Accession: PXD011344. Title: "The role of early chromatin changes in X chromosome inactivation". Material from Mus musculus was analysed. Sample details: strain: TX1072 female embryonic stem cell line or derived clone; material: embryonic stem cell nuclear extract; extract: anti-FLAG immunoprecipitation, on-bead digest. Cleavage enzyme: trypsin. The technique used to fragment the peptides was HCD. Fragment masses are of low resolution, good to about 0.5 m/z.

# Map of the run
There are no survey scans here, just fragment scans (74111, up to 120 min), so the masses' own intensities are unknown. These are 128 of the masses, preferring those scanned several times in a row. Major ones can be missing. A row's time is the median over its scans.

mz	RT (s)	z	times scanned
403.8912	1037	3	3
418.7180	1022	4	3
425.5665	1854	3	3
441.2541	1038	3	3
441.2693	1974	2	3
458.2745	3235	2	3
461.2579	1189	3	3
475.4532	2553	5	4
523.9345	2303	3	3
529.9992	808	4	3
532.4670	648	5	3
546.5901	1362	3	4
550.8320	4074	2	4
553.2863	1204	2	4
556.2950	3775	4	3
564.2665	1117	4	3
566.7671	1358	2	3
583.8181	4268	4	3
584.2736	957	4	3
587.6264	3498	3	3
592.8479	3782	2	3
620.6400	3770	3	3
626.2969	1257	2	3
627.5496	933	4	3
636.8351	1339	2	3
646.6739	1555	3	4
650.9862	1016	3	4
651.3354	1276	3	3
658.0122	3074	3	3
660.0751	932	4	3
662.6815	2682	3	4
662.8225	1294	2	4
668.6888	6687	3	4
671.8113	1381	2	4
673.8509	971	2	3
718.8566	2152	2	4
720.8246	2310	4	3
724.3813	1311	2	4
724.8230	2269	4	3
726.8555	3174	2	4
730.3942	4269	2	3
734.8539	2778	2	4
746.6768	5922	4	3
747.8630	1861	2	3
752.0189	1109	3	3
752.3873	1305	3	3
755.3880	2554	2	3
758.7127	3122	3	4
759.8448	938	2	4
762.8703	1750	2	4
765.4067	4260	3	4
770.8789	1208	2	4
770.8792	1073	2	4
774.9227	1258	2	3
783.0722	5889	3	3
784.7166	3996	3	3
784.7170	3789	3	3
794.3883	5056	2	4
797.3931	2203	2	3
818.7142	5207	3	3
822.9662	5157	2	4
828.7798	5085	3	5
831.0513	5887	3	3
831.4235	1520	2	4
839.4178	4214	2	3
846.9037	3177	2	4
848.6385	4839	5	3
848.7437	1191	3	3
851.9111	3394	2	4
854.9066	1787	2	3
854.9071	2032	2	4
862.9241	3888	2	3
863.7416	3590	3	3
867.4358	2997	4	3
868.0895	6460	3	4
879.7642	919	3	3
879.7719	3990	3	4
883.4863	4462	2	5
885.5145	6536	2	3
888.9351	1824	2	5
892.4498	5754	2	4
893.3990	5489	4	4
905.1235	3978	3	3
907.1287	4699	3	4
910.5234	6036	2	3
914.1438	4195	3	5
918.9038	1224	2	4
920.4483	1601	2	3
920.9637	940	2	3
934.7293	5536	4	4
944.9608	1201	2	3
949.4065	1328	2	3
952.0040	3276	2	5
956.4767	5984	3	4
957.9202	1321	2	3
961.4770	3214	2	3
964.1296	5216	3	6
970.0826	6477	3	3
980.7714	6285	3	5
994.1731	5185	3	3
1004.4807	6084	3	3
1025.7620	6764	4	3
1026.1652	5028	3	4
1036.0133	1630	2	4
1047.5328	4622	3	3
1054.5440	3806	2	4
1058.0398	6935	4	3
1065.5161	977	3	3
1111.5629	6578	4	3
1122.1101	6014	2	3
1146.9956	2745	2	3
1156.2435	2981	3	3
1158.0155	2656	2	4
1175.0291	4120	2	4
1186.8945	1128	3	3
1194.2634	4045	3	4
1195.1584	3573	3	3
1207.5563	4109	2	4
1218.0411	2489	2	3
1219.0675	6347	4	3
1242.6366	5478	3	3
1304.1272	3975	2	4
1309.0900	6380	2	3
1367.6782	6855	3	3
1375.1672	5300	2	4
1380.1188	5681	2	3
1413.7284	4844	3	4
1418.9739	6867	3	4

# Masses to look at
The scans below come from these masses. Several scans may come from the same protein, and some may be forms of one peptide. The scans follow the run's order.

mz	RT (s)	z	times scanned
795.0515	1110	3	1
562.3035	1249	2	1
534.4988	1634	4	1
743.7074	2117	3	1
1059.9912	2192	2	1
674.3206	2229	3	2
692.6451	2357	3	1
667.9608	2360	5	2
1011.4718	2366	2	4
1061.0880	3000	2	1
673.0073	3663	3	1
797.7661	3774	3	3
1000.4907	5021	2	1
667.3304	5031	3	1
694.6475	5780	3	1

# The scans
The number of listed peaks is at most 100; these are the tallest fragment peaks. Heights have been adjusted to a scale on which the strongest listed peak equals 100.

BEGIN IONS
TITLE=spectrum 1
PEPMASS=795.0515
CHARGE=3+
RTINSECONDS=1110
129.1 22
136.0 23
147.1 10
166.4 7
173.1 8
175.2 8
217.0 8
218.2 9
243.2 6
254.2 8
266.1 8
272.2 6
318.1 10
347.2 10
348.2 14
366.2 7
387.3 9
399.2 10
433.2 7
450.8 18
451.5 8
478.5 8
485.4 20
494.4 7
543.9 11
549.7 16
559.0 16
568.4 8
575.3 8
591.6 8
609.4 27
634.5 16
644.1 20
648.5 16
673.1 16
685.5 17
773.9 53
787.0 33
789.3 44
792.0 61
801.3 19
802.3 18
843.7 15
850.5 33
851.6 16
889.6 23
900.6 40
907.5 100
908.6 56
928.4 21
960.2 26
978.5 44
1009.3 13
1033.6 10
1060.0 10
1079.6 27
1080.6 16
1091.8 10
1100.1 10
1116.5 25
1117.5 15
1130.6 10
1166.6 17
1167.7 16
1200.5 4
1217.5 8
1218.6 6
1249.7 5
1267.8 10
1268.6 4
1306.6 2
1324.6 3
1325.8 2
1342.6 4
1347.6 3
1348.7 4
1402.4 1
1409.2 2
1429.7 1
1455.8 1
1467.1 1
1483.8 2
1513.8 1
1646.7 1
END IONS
Peak assignments:
mz,ion
147.1,y1
218.2,y2
347.2,y3
648.5,y6
850.5,y8
907.5,y9
978.5,y10
1079.6,y11
1166.6,y12
1267.8,y13
634.5,y13 2+
1483.8,y15
792.0,y16 2+
243.2,b2
399.2,b3
801.3,b7
450.8,b8 2+
494.4,b9 2+
1116.5,b10
559.0,b10 2+
1217.5,b11
609.4,b11 2+
129.1,y1-H2O
1249.7,y13-H2O
1200.5,b11-NH3
900.6,b8 or y18 2+
789.3,p-H2O 3+
851.6,y8 M+1
908.6,y9 M+1
1080.6,y11 M+1
1117.5,b10 M+1
1167.7,y12 M+1
1218.6,b11 M+1
1268.6,y13 M+1
Peptide: NQRPSSMVSETSTAGTTSTLEAK
Estimated confidence: 0.99

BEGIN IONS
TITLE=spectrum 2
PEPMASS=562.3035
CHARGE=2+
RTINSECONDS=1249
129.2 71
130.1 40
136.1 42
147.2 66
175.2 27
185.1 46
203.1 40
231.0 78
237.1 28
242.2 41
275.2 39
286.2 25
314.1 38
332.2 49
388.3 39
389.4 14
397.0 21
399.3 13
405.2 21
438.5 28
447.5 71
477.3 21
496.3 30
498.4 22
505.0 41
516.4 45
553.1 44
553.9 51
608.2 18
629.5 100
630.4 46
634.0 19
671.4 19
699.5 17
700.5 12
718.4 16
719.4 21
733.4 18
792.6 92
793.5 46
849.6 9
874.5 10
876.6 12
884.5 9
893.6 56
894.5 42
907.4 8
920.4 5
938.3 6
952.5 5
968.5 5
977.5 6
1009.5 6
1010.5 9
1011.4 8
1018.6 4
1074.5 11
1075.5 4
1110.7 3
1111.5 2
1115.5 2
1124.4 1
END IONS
Peak assignments:
mz,ion
147.2,y1
275.2,y2
388.3,y3
516.4,y4
629.5,y5
792.6,y6
397.0,y6 2+
893.6,y7
447.5,y7 2+
505.0,y8 2+
231.0,b2
332.2,b3
608.2,b5
849.6,b7
977.5,b8
129.2,y1-H2O
876.6,y7-NH3
438.5,y7-H2O 2+
314.1,b3-H2O
477.3,b4-H2O
203.1,a2
553.1,p-H2O 2+
136.1,imm(Y)
389.4,y3 M+1
630.4,y5 M+1
793.5,y6 M+1
Peptide: DDTYLQLKK
Estimated confidence: 0.99

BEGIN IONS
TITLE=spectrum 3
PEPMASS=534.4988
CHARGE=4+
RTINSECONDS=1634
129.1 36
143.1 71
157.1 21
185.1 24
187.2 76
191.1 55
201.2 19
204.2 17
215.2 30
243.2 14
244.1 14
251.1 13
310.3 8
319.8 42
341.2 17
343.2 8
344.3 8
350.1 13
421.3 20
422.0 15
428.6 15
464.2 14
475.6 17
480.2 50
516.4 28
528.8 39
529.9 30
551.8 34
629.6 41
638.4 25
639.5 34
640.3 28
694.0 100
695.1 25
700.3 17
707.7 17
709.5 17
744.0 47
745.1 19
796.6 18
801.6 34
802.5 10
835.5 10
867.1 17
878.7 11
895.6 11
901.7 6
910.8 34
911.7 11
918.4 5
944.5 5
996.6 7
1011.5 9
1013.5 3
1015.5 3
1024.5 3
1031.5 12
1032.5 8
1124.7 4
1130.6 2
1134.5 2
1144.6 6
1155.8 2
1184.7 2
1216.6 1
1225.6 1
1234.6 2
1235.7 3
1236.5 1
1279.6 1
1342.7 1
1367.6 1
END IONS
Peak assignments:
mz,ion
204.2,y2
341.2,y3
638.4,y6
319.8,y6 2+
709.5,y7
796.6,y8
895.6,y9
996.6,y10
1234.6,y12
801.6,y15 2+
867.1,y16 2+
910.8,y17 2+
1024.5,y19 2+
129.1,y1-H2O
901.7,y17-H2O 2+
1015.5,y19-H2O 2+
201.2,b2-H2O
191.1,a2
Peptide: SMPSMGYM(ox)THTVSAPSLHGK
Estimated confidence: 0.80
Not ruled out: SMPSM(ox)GYMTHTVSAPSLHGK - 0.15
Positional isomers that this scan does not fully resolve.

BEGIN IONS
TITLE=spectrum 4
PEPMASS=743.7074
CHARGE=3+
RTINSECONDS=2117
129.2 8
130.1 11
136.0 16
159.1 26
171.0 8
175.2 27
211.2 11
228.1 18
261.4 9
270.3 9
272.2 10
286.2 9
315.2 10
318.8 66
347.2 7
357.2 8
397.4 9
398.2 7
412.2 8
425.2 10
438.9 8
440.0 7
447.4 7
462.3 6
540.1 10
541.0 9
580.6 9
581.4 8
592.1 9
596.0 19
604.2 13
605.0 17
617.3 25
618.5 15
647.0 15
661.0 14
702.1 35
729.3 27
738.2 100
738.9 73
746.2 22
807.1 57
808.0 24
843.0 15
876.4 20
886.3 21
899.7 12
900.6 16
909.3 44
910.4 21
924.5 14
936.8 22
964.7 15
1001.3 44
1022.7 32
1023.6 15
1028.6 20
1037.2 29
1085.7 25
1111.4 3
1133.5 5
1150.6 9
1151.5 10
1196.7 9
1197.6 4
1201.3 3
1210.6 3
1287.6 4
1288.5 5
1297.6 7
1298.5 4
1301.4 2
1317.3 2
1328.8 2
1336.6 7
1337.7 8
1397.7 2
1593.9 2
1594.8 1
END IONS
Peak assignments:
mz,ion
175.2,y1
617.3,y4
746.2,y5
909.3,y6
1022.7,y7
1150.6,y8
1336.6,y9
1593.9,y12
1001.3,y15 2+
1037.2,y16 2+
228.1,b2
261.4,b4 2+
318.8,b5 2+
447.4,b8 2+
540.1,b9 2+
604.2,b10 2+
661.0,b11 2+
807.1,b13 2+
286.2,y2-NH3
729.3,y5-NH3
1133.5,y8-NH3
211.2,b2-NH3
129.2,a1
136.0,imm(Y)
159.1,imm(W)
910.4,y6 M+1
1023.6,y7 M+1
Peptide: RAHRDGTVWQLYEWQQR
Estimated confidence: 0.99

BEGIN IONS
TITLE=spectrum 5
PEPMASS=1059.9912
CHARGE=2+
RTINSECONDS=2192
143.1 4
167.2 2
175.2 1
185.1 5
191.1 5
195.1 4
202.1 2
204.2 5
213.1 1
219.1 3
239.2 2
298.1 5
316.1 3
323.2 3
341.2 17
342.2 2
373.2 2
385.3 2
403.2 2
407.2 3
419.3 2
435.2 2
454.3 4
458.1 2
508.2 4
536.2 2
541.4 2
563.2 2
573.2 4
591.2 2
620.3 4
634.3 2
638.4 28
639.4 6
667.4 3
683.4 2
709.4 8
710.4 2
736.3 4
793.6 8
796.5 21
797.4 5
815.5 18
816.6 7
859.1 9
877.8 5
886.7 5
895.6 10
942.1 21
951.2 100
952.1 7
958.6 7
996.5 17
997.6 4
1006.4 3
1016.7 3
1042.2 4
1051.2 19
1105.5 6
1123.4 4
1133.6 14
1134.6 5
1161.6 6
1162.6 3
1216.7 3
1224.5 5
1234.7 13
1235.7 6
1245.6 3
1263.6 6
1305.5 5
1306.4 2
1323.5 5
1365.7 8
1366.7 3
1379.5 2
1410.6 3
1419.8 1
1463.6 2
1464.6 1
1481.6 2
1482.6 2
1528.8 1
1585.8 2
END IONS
Peak assignments:
mz,ion
204.2,y2
341.2,y3
454.3,y4
541.4,y5
638.4,y6
709.4,y7
796.5,y8
895.6,y9
996.5,y10
1133.6,y11
1234.7,y12
1365.7,y13
683.4,y13 2+
1528.8,y14
1585.8,y15
793.6,y15 2+
859.1,y16 2+
951.2,y18 2+
1016.7,y19 2+
219.1,b2
316.1,b3
403.2,b4
591.2,b6
1123.4,b10
1224.5,b11
1323.5,b12
1410.6,b13
1481.6,b14
323.2,y3-H2O
620.3,y6-H2O
1216.7,y12-H2O
942.1,y18-H2O 2+
298.1,b3-H2O
385.3,b4-H2O
573.2,b6-H2O
736.3,b7-H2O
1105.5,b10-H2O
1305.5,b12-H2O
1463.6,b14-H2O
191.1,a2
563.2,a6
1051.2,p-H2O 2+
639.4,y6 M+1
710.4,y7 M+1
797.4,y8 M+1
997.6,y10 M+1
1134.6,y11 M+1
1235.7,y12 M+1
1306.4,b12-H2O M+1
1366.7,y13 M+1
1482.6,b14 M+1
Peptide: SMPSMGYMTHTVSAPSLHGK
Estimated confidence: 0.99

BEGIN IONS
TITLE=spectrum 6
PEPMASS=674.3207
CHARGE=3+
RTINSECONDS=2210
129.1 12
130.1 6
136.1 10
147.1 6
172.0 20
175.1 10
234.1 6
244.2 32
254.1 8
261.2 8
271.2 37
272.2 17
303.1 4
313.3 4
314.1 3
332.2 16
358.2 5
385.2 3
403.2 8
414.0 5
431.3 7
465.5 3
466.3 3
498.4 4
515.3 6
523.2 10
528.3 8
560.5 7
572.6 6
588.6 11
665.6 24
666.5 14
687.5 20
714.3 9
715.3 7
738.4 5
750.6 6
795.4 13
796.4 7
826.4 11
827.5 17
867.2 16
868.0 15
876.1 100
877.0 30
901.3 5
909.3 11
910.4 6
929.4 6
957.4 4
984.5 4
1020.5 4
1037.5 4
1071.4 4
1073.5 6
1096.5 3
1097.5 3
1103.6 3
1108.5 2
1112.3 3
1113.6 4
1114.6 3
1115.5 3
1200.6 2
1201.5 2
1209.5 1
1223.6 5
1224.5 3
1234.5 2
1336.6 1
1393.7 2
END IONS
Peak assignments:
mz,ion
175.1,y1
303.1,y2
523.2,y4
738.4,y6
795.4,y7
909.3,y8
1037.5,y9
1223.6,y11
1336.6,y12
1393.7,y13
827.5,y15 2+
876.1,y16 2+
172.0,b2
271.2,b3
984.5,b10
254.1,b3-NH3
136.1,imm(Y)
796.4,y7 M+1
910.4,y8 M+1
1224.5,y11 M+1
Peptide: NGVPPYGLGEQNGTNGYQR
Estimated confidence: 0.99

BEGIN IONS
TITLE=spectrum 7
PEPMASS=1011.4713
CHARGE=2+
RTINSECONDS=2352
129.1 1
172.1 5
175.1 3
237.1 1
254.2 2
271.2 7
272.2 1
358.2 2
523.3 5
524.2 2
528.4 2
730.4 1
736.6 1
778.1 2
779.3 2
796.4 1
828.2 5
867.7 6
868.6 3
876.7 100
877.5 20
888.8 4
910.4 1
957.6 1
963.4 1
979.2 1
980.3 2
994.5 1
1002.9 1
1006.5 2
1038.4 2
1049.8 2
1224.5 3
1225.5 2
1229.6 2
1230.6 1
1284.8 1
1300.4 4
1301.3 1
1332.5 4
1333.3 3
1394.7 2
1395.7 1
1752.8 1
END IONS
Against scan 6, this peptide measures about 0.99 Da heavier. Recurring here: that scan's b2, b3, y1 and y4.
Peak assignments:
mz,ion
175.1,y1
523.3,y4
796.4,y7
910.4,y8
1224.5,y11
828.2,y15 2+
876.7,y16 2+
172.1,b2
271.2,b3
254.2,b3-NH3
524.2,y4 M+1
1225.5,y11 M+1
Peptide: NGVPPYGLGEQNGTN(deam)GYQR
Estimated confidence: 0.80
Not ruled out: NGVPPYGLGEQNGTNGYQ(deam)R - 0.10; NGVPPYGLGEQN(deam)GTNGYQR - 0.05
Positional isomers that this scan does not fully resolve.

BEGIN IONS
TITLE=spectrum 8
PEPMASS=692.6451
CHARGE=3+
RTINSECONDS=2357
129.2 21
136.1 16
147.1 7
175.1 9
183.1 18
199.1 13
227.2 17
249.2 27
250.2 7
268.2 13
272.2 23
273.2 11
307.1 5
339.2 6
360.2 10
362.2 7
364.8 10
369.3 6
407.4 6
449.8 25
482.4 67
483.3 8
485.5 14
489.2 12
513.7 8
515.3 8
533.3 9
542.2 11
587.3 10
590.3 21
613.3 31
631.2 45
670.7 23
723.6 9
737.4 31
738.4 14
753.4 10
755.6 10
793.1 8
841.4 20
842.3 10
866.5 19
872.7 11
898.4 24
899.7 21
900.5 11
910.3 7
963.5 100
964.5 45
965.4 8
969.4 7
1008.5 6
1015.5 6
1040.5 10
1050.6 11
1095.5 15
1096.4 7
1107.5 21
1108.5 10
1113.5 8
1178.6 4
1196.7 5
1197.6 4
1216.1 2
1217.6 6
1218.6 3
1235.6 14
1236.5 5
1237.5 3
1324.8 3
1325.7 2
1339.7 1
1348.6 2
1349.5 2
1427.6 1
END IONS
Peak assignments:
mz,ion
175.1,y1
360.2,y3
489.2,y4
590.3,y5
737.4,y6
369.3,y6 2+
866.5,y7
963.5,y8
482.4,y8 2+
1050.6,y9
1107.5,y10
1178.6,y11
1235.6,y12
1348.6,y13
723.6,y14 2+
362.2,b3
631.2,b6
364.8,b7 2+
841.4,b8
898.4,b9
449.8,b9 2+
969.4,b10
485.5,b10 2+
513.7,b11 2+
1113.5,b12
1339.7,b14
670.7,b14 2+
1217.6,y12-H2O
542.2,b5-H2O
533.3,b6-H3PO4
613.3,b6-H2O
1008.5,b11-H2O
1015.5,b12-H3PO4
1095.5,b12-H2O
738.4,y6 M+1
842.3,b8 M+1
964.5,y8 M+1
1096.4,b12-H2O M+1
1108.5,y10 M+1
1236.5,y12 M+1
1349.5,y13 M+1
Peptide: HGS(ph)PTAPIGAGSPEFTEQGR
Estimated confidence: 0.98

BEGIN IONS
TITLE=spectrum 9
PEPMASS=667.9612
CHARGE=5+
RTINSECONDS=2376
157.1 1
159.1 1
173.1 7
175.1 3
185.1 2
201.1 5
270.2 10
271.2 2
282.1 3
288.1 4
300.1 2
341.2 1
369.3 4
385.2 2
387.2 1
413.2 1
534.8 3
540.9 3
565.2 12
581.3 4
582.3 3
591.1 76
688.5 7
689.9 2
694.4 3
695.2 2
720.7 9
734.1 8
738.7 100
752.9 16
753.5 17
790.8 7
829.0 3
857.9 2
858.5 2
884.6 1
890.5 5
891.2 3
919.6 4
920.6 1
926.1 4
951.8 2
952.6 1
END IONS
Peak assignments:
mz,ion
175.1,y1
720.7,y19 3+
752.9,y20 3+
201.1,b2
288.1,b3
387.2,b4
581.3,b6
270.2,b3-H2O
369.3,b4-H2O
173.1,a2
Peptide: SISVPPSPSDIPPPGPPRPFPPRRPHTPAER
Estimated confidence: 0.90

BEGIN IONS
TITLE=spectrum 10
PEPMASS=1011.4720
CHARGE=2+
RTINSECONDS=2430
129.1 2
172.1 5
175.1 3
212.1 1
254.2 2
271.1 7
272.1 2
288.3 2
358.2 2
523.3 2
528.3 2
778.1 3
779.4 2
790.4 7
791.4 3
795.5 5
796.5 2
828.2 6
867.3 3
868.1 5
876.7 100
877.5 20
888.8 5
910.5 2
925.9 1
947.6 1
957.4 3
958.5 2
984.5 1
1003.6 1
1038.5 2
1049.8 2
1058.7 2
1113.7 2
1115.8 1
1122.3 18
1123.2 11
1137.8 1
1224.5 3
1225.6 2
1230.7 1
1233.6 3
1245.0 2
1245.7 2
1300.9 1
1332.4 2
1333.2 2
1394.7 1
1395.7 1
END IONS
Compared with scan 6, the neutral mass is about 0.99 Da heavier. Recurring here: scan 6's b2, b3, b10, y1, y4 and y7.
Peak assignments:
mz,ion
175.1,y1
523.3,y4
795.5,y7
1038.5,y9
1224.5,y11
828.2,y15 2+
876.7,y16 2+
172.1,b2
271.1,b3
984.5,b10
867.3,y16-H2O 2+
796.5,y7 M+1
1225.6,y11 M+1
Peptide: NGVPPYGLGEQN(deam)GTNGYQR
Estimated confidence: 0.65
Not ruled out: NGVPPYGLGEQNGTN(deam)GYQR - 0.25
Positional isomers that this scan does not fully resolve.

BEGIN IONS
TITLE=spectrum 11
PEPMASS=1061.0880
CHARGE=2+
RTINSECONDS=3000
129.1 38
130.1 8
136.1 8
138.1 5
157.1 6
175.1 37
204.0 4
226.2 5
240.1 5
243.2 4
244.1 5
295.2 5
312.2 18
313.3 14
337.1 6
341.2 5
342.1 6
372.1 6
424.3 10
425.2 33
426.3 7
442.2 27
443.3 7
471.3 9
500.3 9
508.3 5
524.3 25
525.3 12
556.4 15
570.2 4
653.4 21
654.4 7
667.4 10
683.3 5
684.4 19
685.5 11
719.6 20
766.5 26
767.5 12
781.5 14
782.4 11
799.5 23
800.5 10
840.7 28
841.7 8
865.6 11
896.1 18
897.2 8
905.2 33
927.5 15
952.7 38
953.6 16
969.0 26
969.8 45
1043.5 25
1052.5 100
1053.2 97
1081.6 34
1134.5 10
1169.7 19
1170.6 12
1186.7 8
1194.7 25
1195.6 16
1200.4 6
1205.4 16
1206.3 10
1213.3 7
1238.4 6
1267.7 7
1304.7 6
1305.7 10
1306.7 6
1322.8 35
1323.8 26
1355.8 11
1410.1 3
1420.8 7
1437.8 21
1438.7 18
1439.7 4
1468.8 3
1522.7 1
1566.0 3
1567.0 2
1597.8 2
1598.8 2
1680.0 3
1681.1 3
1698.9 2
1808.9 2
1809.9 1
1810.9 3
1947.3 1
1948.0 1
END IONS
Peak assignments:
mz,ion
175.1,y1
312.2,y2
524.3,y4
653.4,y5
766.5,y6
865.6,y7
952.7,y8
1081.6,y9
1194.7,y10
1322.8,y11
1437.8,y12
719.6,y12 2+
840.7,y14 2+
905.2,y15 2+
969.0,y16 2+
313.3,b3
442.2,b4
556.4,b5
684.4,b6
799.5,b7
927.5,b8
1169.7,b10
1355.8,b12
1468.8,b13
1597.8,b14
1304.7,y11-H2O
1305.7,y11-NH3
1420.8,y12-NH3
896.1,y15-H2O 2+
424.3,b4-H2O
667.4,b6-NH3
781.5,b7-H2O
425.2,y3 or b4-NH3
1052.5,p-H2O 2+
443.3,b4 M+1
654.4,y5 M+1
767.5,y6 M+1
800.5,b7 M+1
953.6,y8 M+1
1170.6,b10 M+1
1195.6,y10 M+1
1306.7,y11-NH3 M+1
1323.8,y11 M+1
1438.7,y12 M+1
Peptide: ALKENKDQLESVLEVLHR
Estimated confidence: 0.99

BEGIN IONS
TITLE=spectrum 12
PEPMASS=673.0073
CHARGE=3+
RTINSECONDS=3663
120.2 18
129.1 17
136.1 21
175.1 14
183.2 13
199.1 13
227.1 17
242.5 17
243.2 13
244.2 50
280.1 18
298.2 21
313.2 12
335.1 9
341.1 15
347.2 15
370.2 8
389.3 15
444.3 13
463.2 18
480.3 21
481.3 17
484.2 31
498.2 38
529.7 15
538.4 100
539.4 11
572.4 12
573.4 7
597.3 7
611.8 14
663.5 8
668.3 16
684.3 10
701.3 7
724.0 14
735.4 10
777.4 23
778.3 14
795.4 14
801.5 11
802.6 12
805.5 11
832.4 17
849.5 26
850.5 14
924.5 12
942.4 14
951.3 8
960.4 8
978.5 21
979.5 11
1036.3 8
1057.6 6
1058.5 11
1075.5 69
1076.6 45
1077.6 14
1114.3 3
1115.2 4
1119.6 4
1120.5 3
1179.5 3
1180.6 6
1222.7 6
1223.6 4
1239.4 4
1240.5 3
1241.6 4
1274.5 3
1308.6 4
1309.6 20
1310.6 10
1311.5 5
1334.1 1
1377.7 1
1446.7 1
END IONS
Peak assignments:
mz,ion
244.2,y2
444.3,y4
572.4,y5
735.4,y6
849.5,y7
978.5,y8
1075.5,y9
538.4,y9 2+
1222.7,y10
611.8,y10 2+
1309.6,y11
370.2,b4
498.2,b5
795.4,b8
942.4,b9
129.1,y1-H2O
227.1,y2-NH3
832.4,y7-NH3
960.4,y8-H2O
1057.6,y9-H2O
1058.5,y9-NH3
480.3,b5-H2O
777.4,b8-H2O
924.5,b9-H2O
120.2,imm(F)
136.1,imm(Y)
850.5,y7 M+1
979.5,y8 M+1
1076.6,y9 M+1
1223.6,y10 M+1
1310.6,y11 M+1
Peptide: QGPSQPLSFPENYQSLPK
Estimated confidence: 0.99

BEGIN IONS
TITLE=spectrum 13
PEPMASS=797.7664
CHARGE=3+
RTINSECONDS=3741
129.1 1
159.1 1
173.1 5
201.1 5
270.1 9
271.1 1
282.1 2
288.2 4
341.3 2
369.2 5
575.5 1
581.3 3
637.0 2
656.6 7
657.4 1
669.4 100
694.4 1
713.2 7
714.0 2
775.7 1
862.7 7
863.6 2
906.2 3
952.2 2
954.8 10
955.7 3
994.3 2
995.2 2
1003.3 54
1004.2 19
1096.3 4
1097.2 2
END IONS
Against scan 9, this peptide measures about 944.49 Da lighter. The peaks in common include scan 9's b2, b3 and b6.
Peak assignments:
mz,ion
656.6,y12 2+
713.2,y13 2+
862.7,y16 2+
906.2,y17 2+
954.8,y18 2+
1003.3,y19 2+
669.4,y19 3+
1096.3,y21 2+
201.1,b2
288.2,b3
581.3,b6
270.1,b3-H2O
173.1,a2
Peptide: SISVPPSPSDIPPPGPPRPFPPR
Estimated confidence: 0.90

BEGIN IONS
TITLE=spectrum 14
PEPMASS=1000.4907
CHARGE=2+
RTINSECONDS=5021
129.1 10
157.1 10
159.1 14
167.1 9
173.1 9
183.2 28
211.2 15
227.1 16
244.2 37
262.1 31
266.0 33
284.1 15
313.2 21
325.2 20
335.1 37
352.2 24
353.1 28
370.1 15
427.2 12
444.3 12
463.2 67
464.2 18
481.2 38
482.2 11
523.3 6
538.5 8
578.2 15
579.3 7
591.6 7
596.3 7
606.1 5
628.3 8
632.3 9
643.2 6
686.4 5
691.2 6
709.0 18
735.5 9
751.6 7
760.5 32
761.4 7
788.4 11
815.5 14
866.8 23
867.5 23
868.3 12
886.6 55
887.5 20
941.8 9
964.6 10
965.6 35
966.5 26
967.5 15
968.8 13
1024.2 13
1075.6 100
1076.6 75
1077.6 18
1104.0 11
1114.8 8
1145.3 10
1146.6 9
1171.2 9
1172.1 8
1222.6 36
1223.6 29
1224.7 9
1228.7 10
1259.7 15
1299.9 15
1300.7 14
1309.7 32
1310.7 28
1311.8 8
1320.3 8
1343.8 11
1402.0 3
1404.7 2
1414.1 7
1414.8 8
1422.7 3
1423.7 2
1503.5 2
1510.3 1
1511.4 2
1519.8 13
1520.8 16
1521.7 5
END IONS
Against scan 12, the neutral mass is about 17.03 Da lighter. Shared peaks include that scan's y2, y4, y6, y9, y9 2+, y10 and y11. Moved by the same mass: scan 12's b4 to 353.1, b5 to 481.2.
Peak assignments:
mz,ion
244.2,y2
444.3,y4
735.5,y6
1075.6,y9
538.5,y9 2+
1222.6,y10
1309.7,y11
1422.7,y12
1519.8,y13
760.5,y13 2+
266.0,b3
353.1,b4
481.2,b5
578.2,b6
691.2,b7
129.1,y1-H2O
227.1,y2-NH3
427.2,y4-NH3
1404.7,y12-H2O
751.6,y13-H2O 2+
335.1,b4-H2O
463.2,b5-H2O
325.2,a4
482.2,b5 M+1
579.3,b6 M+1
1076.6,y9 M+1
1223.6,y10 M+1
1310.7,y11 M+1
1423.7,y12 M+1
Peptide: (pyro)-QGPSQPLSFPENYQSLPK
Estimated confidence: 0.99

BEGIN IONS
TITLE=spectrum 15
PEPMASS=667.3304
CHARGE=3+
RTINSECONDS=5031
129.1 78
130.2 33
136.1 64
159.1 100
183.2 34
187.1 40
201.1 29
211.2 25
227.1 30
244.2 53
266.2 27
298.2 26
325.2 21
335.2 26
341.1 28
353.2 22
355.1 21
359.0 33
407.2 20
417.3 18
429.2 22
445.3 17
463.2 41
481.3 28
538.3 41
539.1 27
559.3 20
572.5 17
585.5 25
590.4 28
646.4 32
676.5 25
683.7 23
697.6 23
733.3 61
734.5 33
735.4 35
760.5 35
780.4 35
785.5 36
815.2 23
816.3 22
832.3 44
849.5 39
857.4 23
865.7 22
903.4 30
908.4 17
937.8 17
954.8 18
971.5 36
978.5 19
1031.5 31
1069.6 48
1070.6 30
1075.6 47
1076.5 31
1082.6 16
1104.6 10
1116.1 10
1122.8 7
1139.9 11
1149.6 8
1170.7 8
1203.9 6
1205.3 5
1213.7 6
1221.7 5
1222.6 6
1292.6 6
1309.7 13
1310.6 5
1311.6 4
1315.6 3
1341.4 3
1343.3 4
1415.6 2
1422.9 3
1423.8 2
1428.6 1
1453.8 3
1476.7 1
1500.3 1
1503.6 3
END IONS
Same neutral mass as scan 14, at another charge and at about the same time. The peaks in common include that scan's y2, y6, y9, y9 2+, y10, y11, y12 and y13 2+.
Peak assignments:
mz,ion
244.2,y2
572.5,y5
735.4,y6
849.5,y7
978.5,y8
1075.6,y9
538.3,y9 2+
1222.6,y10
1309.7,y11
1422.9,y12
760.5,y13 2+
266.2,b3
353.2,b4
481.3,b5
1428.6,b13
129.1,y1-H2O
1292.6,y11-NH3
335.2,b4-H2O
325.2,a4
463.2,b9 2+ or b5-H2O
136.1,imm(Y)
1076.5,y9 M+1
1310.6,y11 M+1
1423.8,y12 M+1
Peptide: (pyro)-QGPSQPLSFPENYQSLPK
Estimated confidence: 0.99

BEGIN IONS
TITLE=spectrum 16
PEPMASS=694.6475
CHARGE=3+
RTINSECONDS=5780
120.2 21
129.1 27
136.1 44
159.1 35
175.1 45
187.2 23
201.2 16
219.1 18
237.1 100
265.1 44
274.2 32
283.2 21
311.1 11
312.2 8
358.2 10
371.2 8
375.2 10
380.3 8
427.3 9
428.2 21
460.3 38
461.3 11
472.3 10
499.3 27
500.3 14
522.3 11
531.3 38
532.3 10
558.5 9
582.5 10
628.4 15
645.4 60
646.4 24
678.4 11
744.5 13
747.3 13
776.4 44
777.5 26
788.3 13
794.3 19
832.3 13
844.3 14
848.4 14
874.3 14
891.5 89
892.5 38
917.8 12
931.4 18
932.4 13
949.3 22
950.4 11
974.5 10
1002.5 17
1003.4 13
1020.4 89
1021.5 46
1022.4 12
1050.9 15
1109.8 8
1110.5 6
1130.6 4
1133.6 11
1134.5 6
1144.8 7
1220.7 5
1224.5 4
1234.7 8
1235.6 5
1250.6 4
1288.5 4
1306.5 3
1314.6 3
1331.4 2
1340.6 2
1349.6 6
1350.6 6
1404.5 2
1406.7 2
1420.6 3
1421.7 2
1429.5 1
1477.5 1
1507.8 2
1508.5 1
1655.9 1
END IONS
Peak assignments:
mz,ion
175.1,y1
274.2,y2
460.3,y3
531.3,y4
645.4,y5
776.4,y6
891.5,y7
1020.4,y8
1133.6,y9
1234.7,y10
1349.6,y11
1420.6,y12
1507.8,y13
265.1,b2
428.2,b3
848.4,b7
949.3,b8
1306.5,b11
628.4,y5-NH3
1002.5,y8-H2O
558.5,y9-H2O 2+
931.4,b8-H2O
1288.5,b11-H2O
237.1,a2
120.2,imm(F)
136.1,imm(Y)
159.1,imm(W)
461.3,y3 M+1
532.3,y4 M+1
646.4,y5 M+1
777.5,y6 M+1
892.5,y7 M+1
932.4,b8-H2O M+1
950.4,b8 M+1
1003.4,y8-H2O M+1
1021.5,y8 M+1
1134.5,y9 M+1
1235.6,y10 M+1
1421.7,y12 M+1
Peptide: TYYFSADTLEDMNAWVR
Estimated confidence: 0.99

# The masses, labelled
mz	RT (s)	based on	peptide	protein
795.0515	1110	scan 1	NQRPSSMVSETSTAGTTSTLEAK	Plekha7
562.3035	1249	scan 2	DDTYLQLKK	Plekha7
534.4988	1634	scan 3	SMPSMGYM(ox)THTVSAPSLHGK (site uncertain)	Plekha7
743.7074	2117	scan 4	RAHRDGTVWQLYEWQQR	Plekha7
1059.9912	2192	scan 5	SMPSMGYMTHTVSAPSLHGK	Plekha7
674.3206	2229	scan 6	NGVPPYGLGEQNGTNGYQR	Plekha7
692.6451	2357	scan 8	HGS(ph)PTAPIGAGSPEFTEQGR	Plekha7
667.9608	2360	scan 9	SISVPPSPSDIPPPGPPRPFPPRRPHTPAER	Plekha7
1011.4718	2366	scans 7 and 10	NGVPPYGLGEQNGTN(deam)GYQR (site uncertain)	Plekha7
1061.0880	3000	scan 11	ALKENKDQLESVLEVLHR	Plekha7
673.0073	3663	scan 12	QGPSQPLSFPENYQSLPK	Plekha7
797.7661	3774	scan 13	SISVPPSPSDIPPPGPPRPFPPR	Plekha7
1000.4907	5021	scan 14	(pyro)-QGPSQPLSFPENYQSLPK	Plekha7
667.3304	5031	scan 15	(pyro)-QGPSQPLSFPENYQSLPK	Plekha7
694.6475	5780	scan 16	TYYFSADTLEDMNAWVR	Plekha7

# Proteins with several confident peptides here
- Scans 1, 2, 3, 4, 5, 6, 7, 8, 9, 10, 11, 12, 13, 14, 15 and 16: 11 peptides of Pleckstrin homology domain-containing family A member 7 (Plekha7, Q3UIL6). These scans cover residues 112-134, 258-274, 393-411, 455-472, 510-526, 531-550, 560-590, 628-647, 650-658 and 711-728 of its 1118 residues.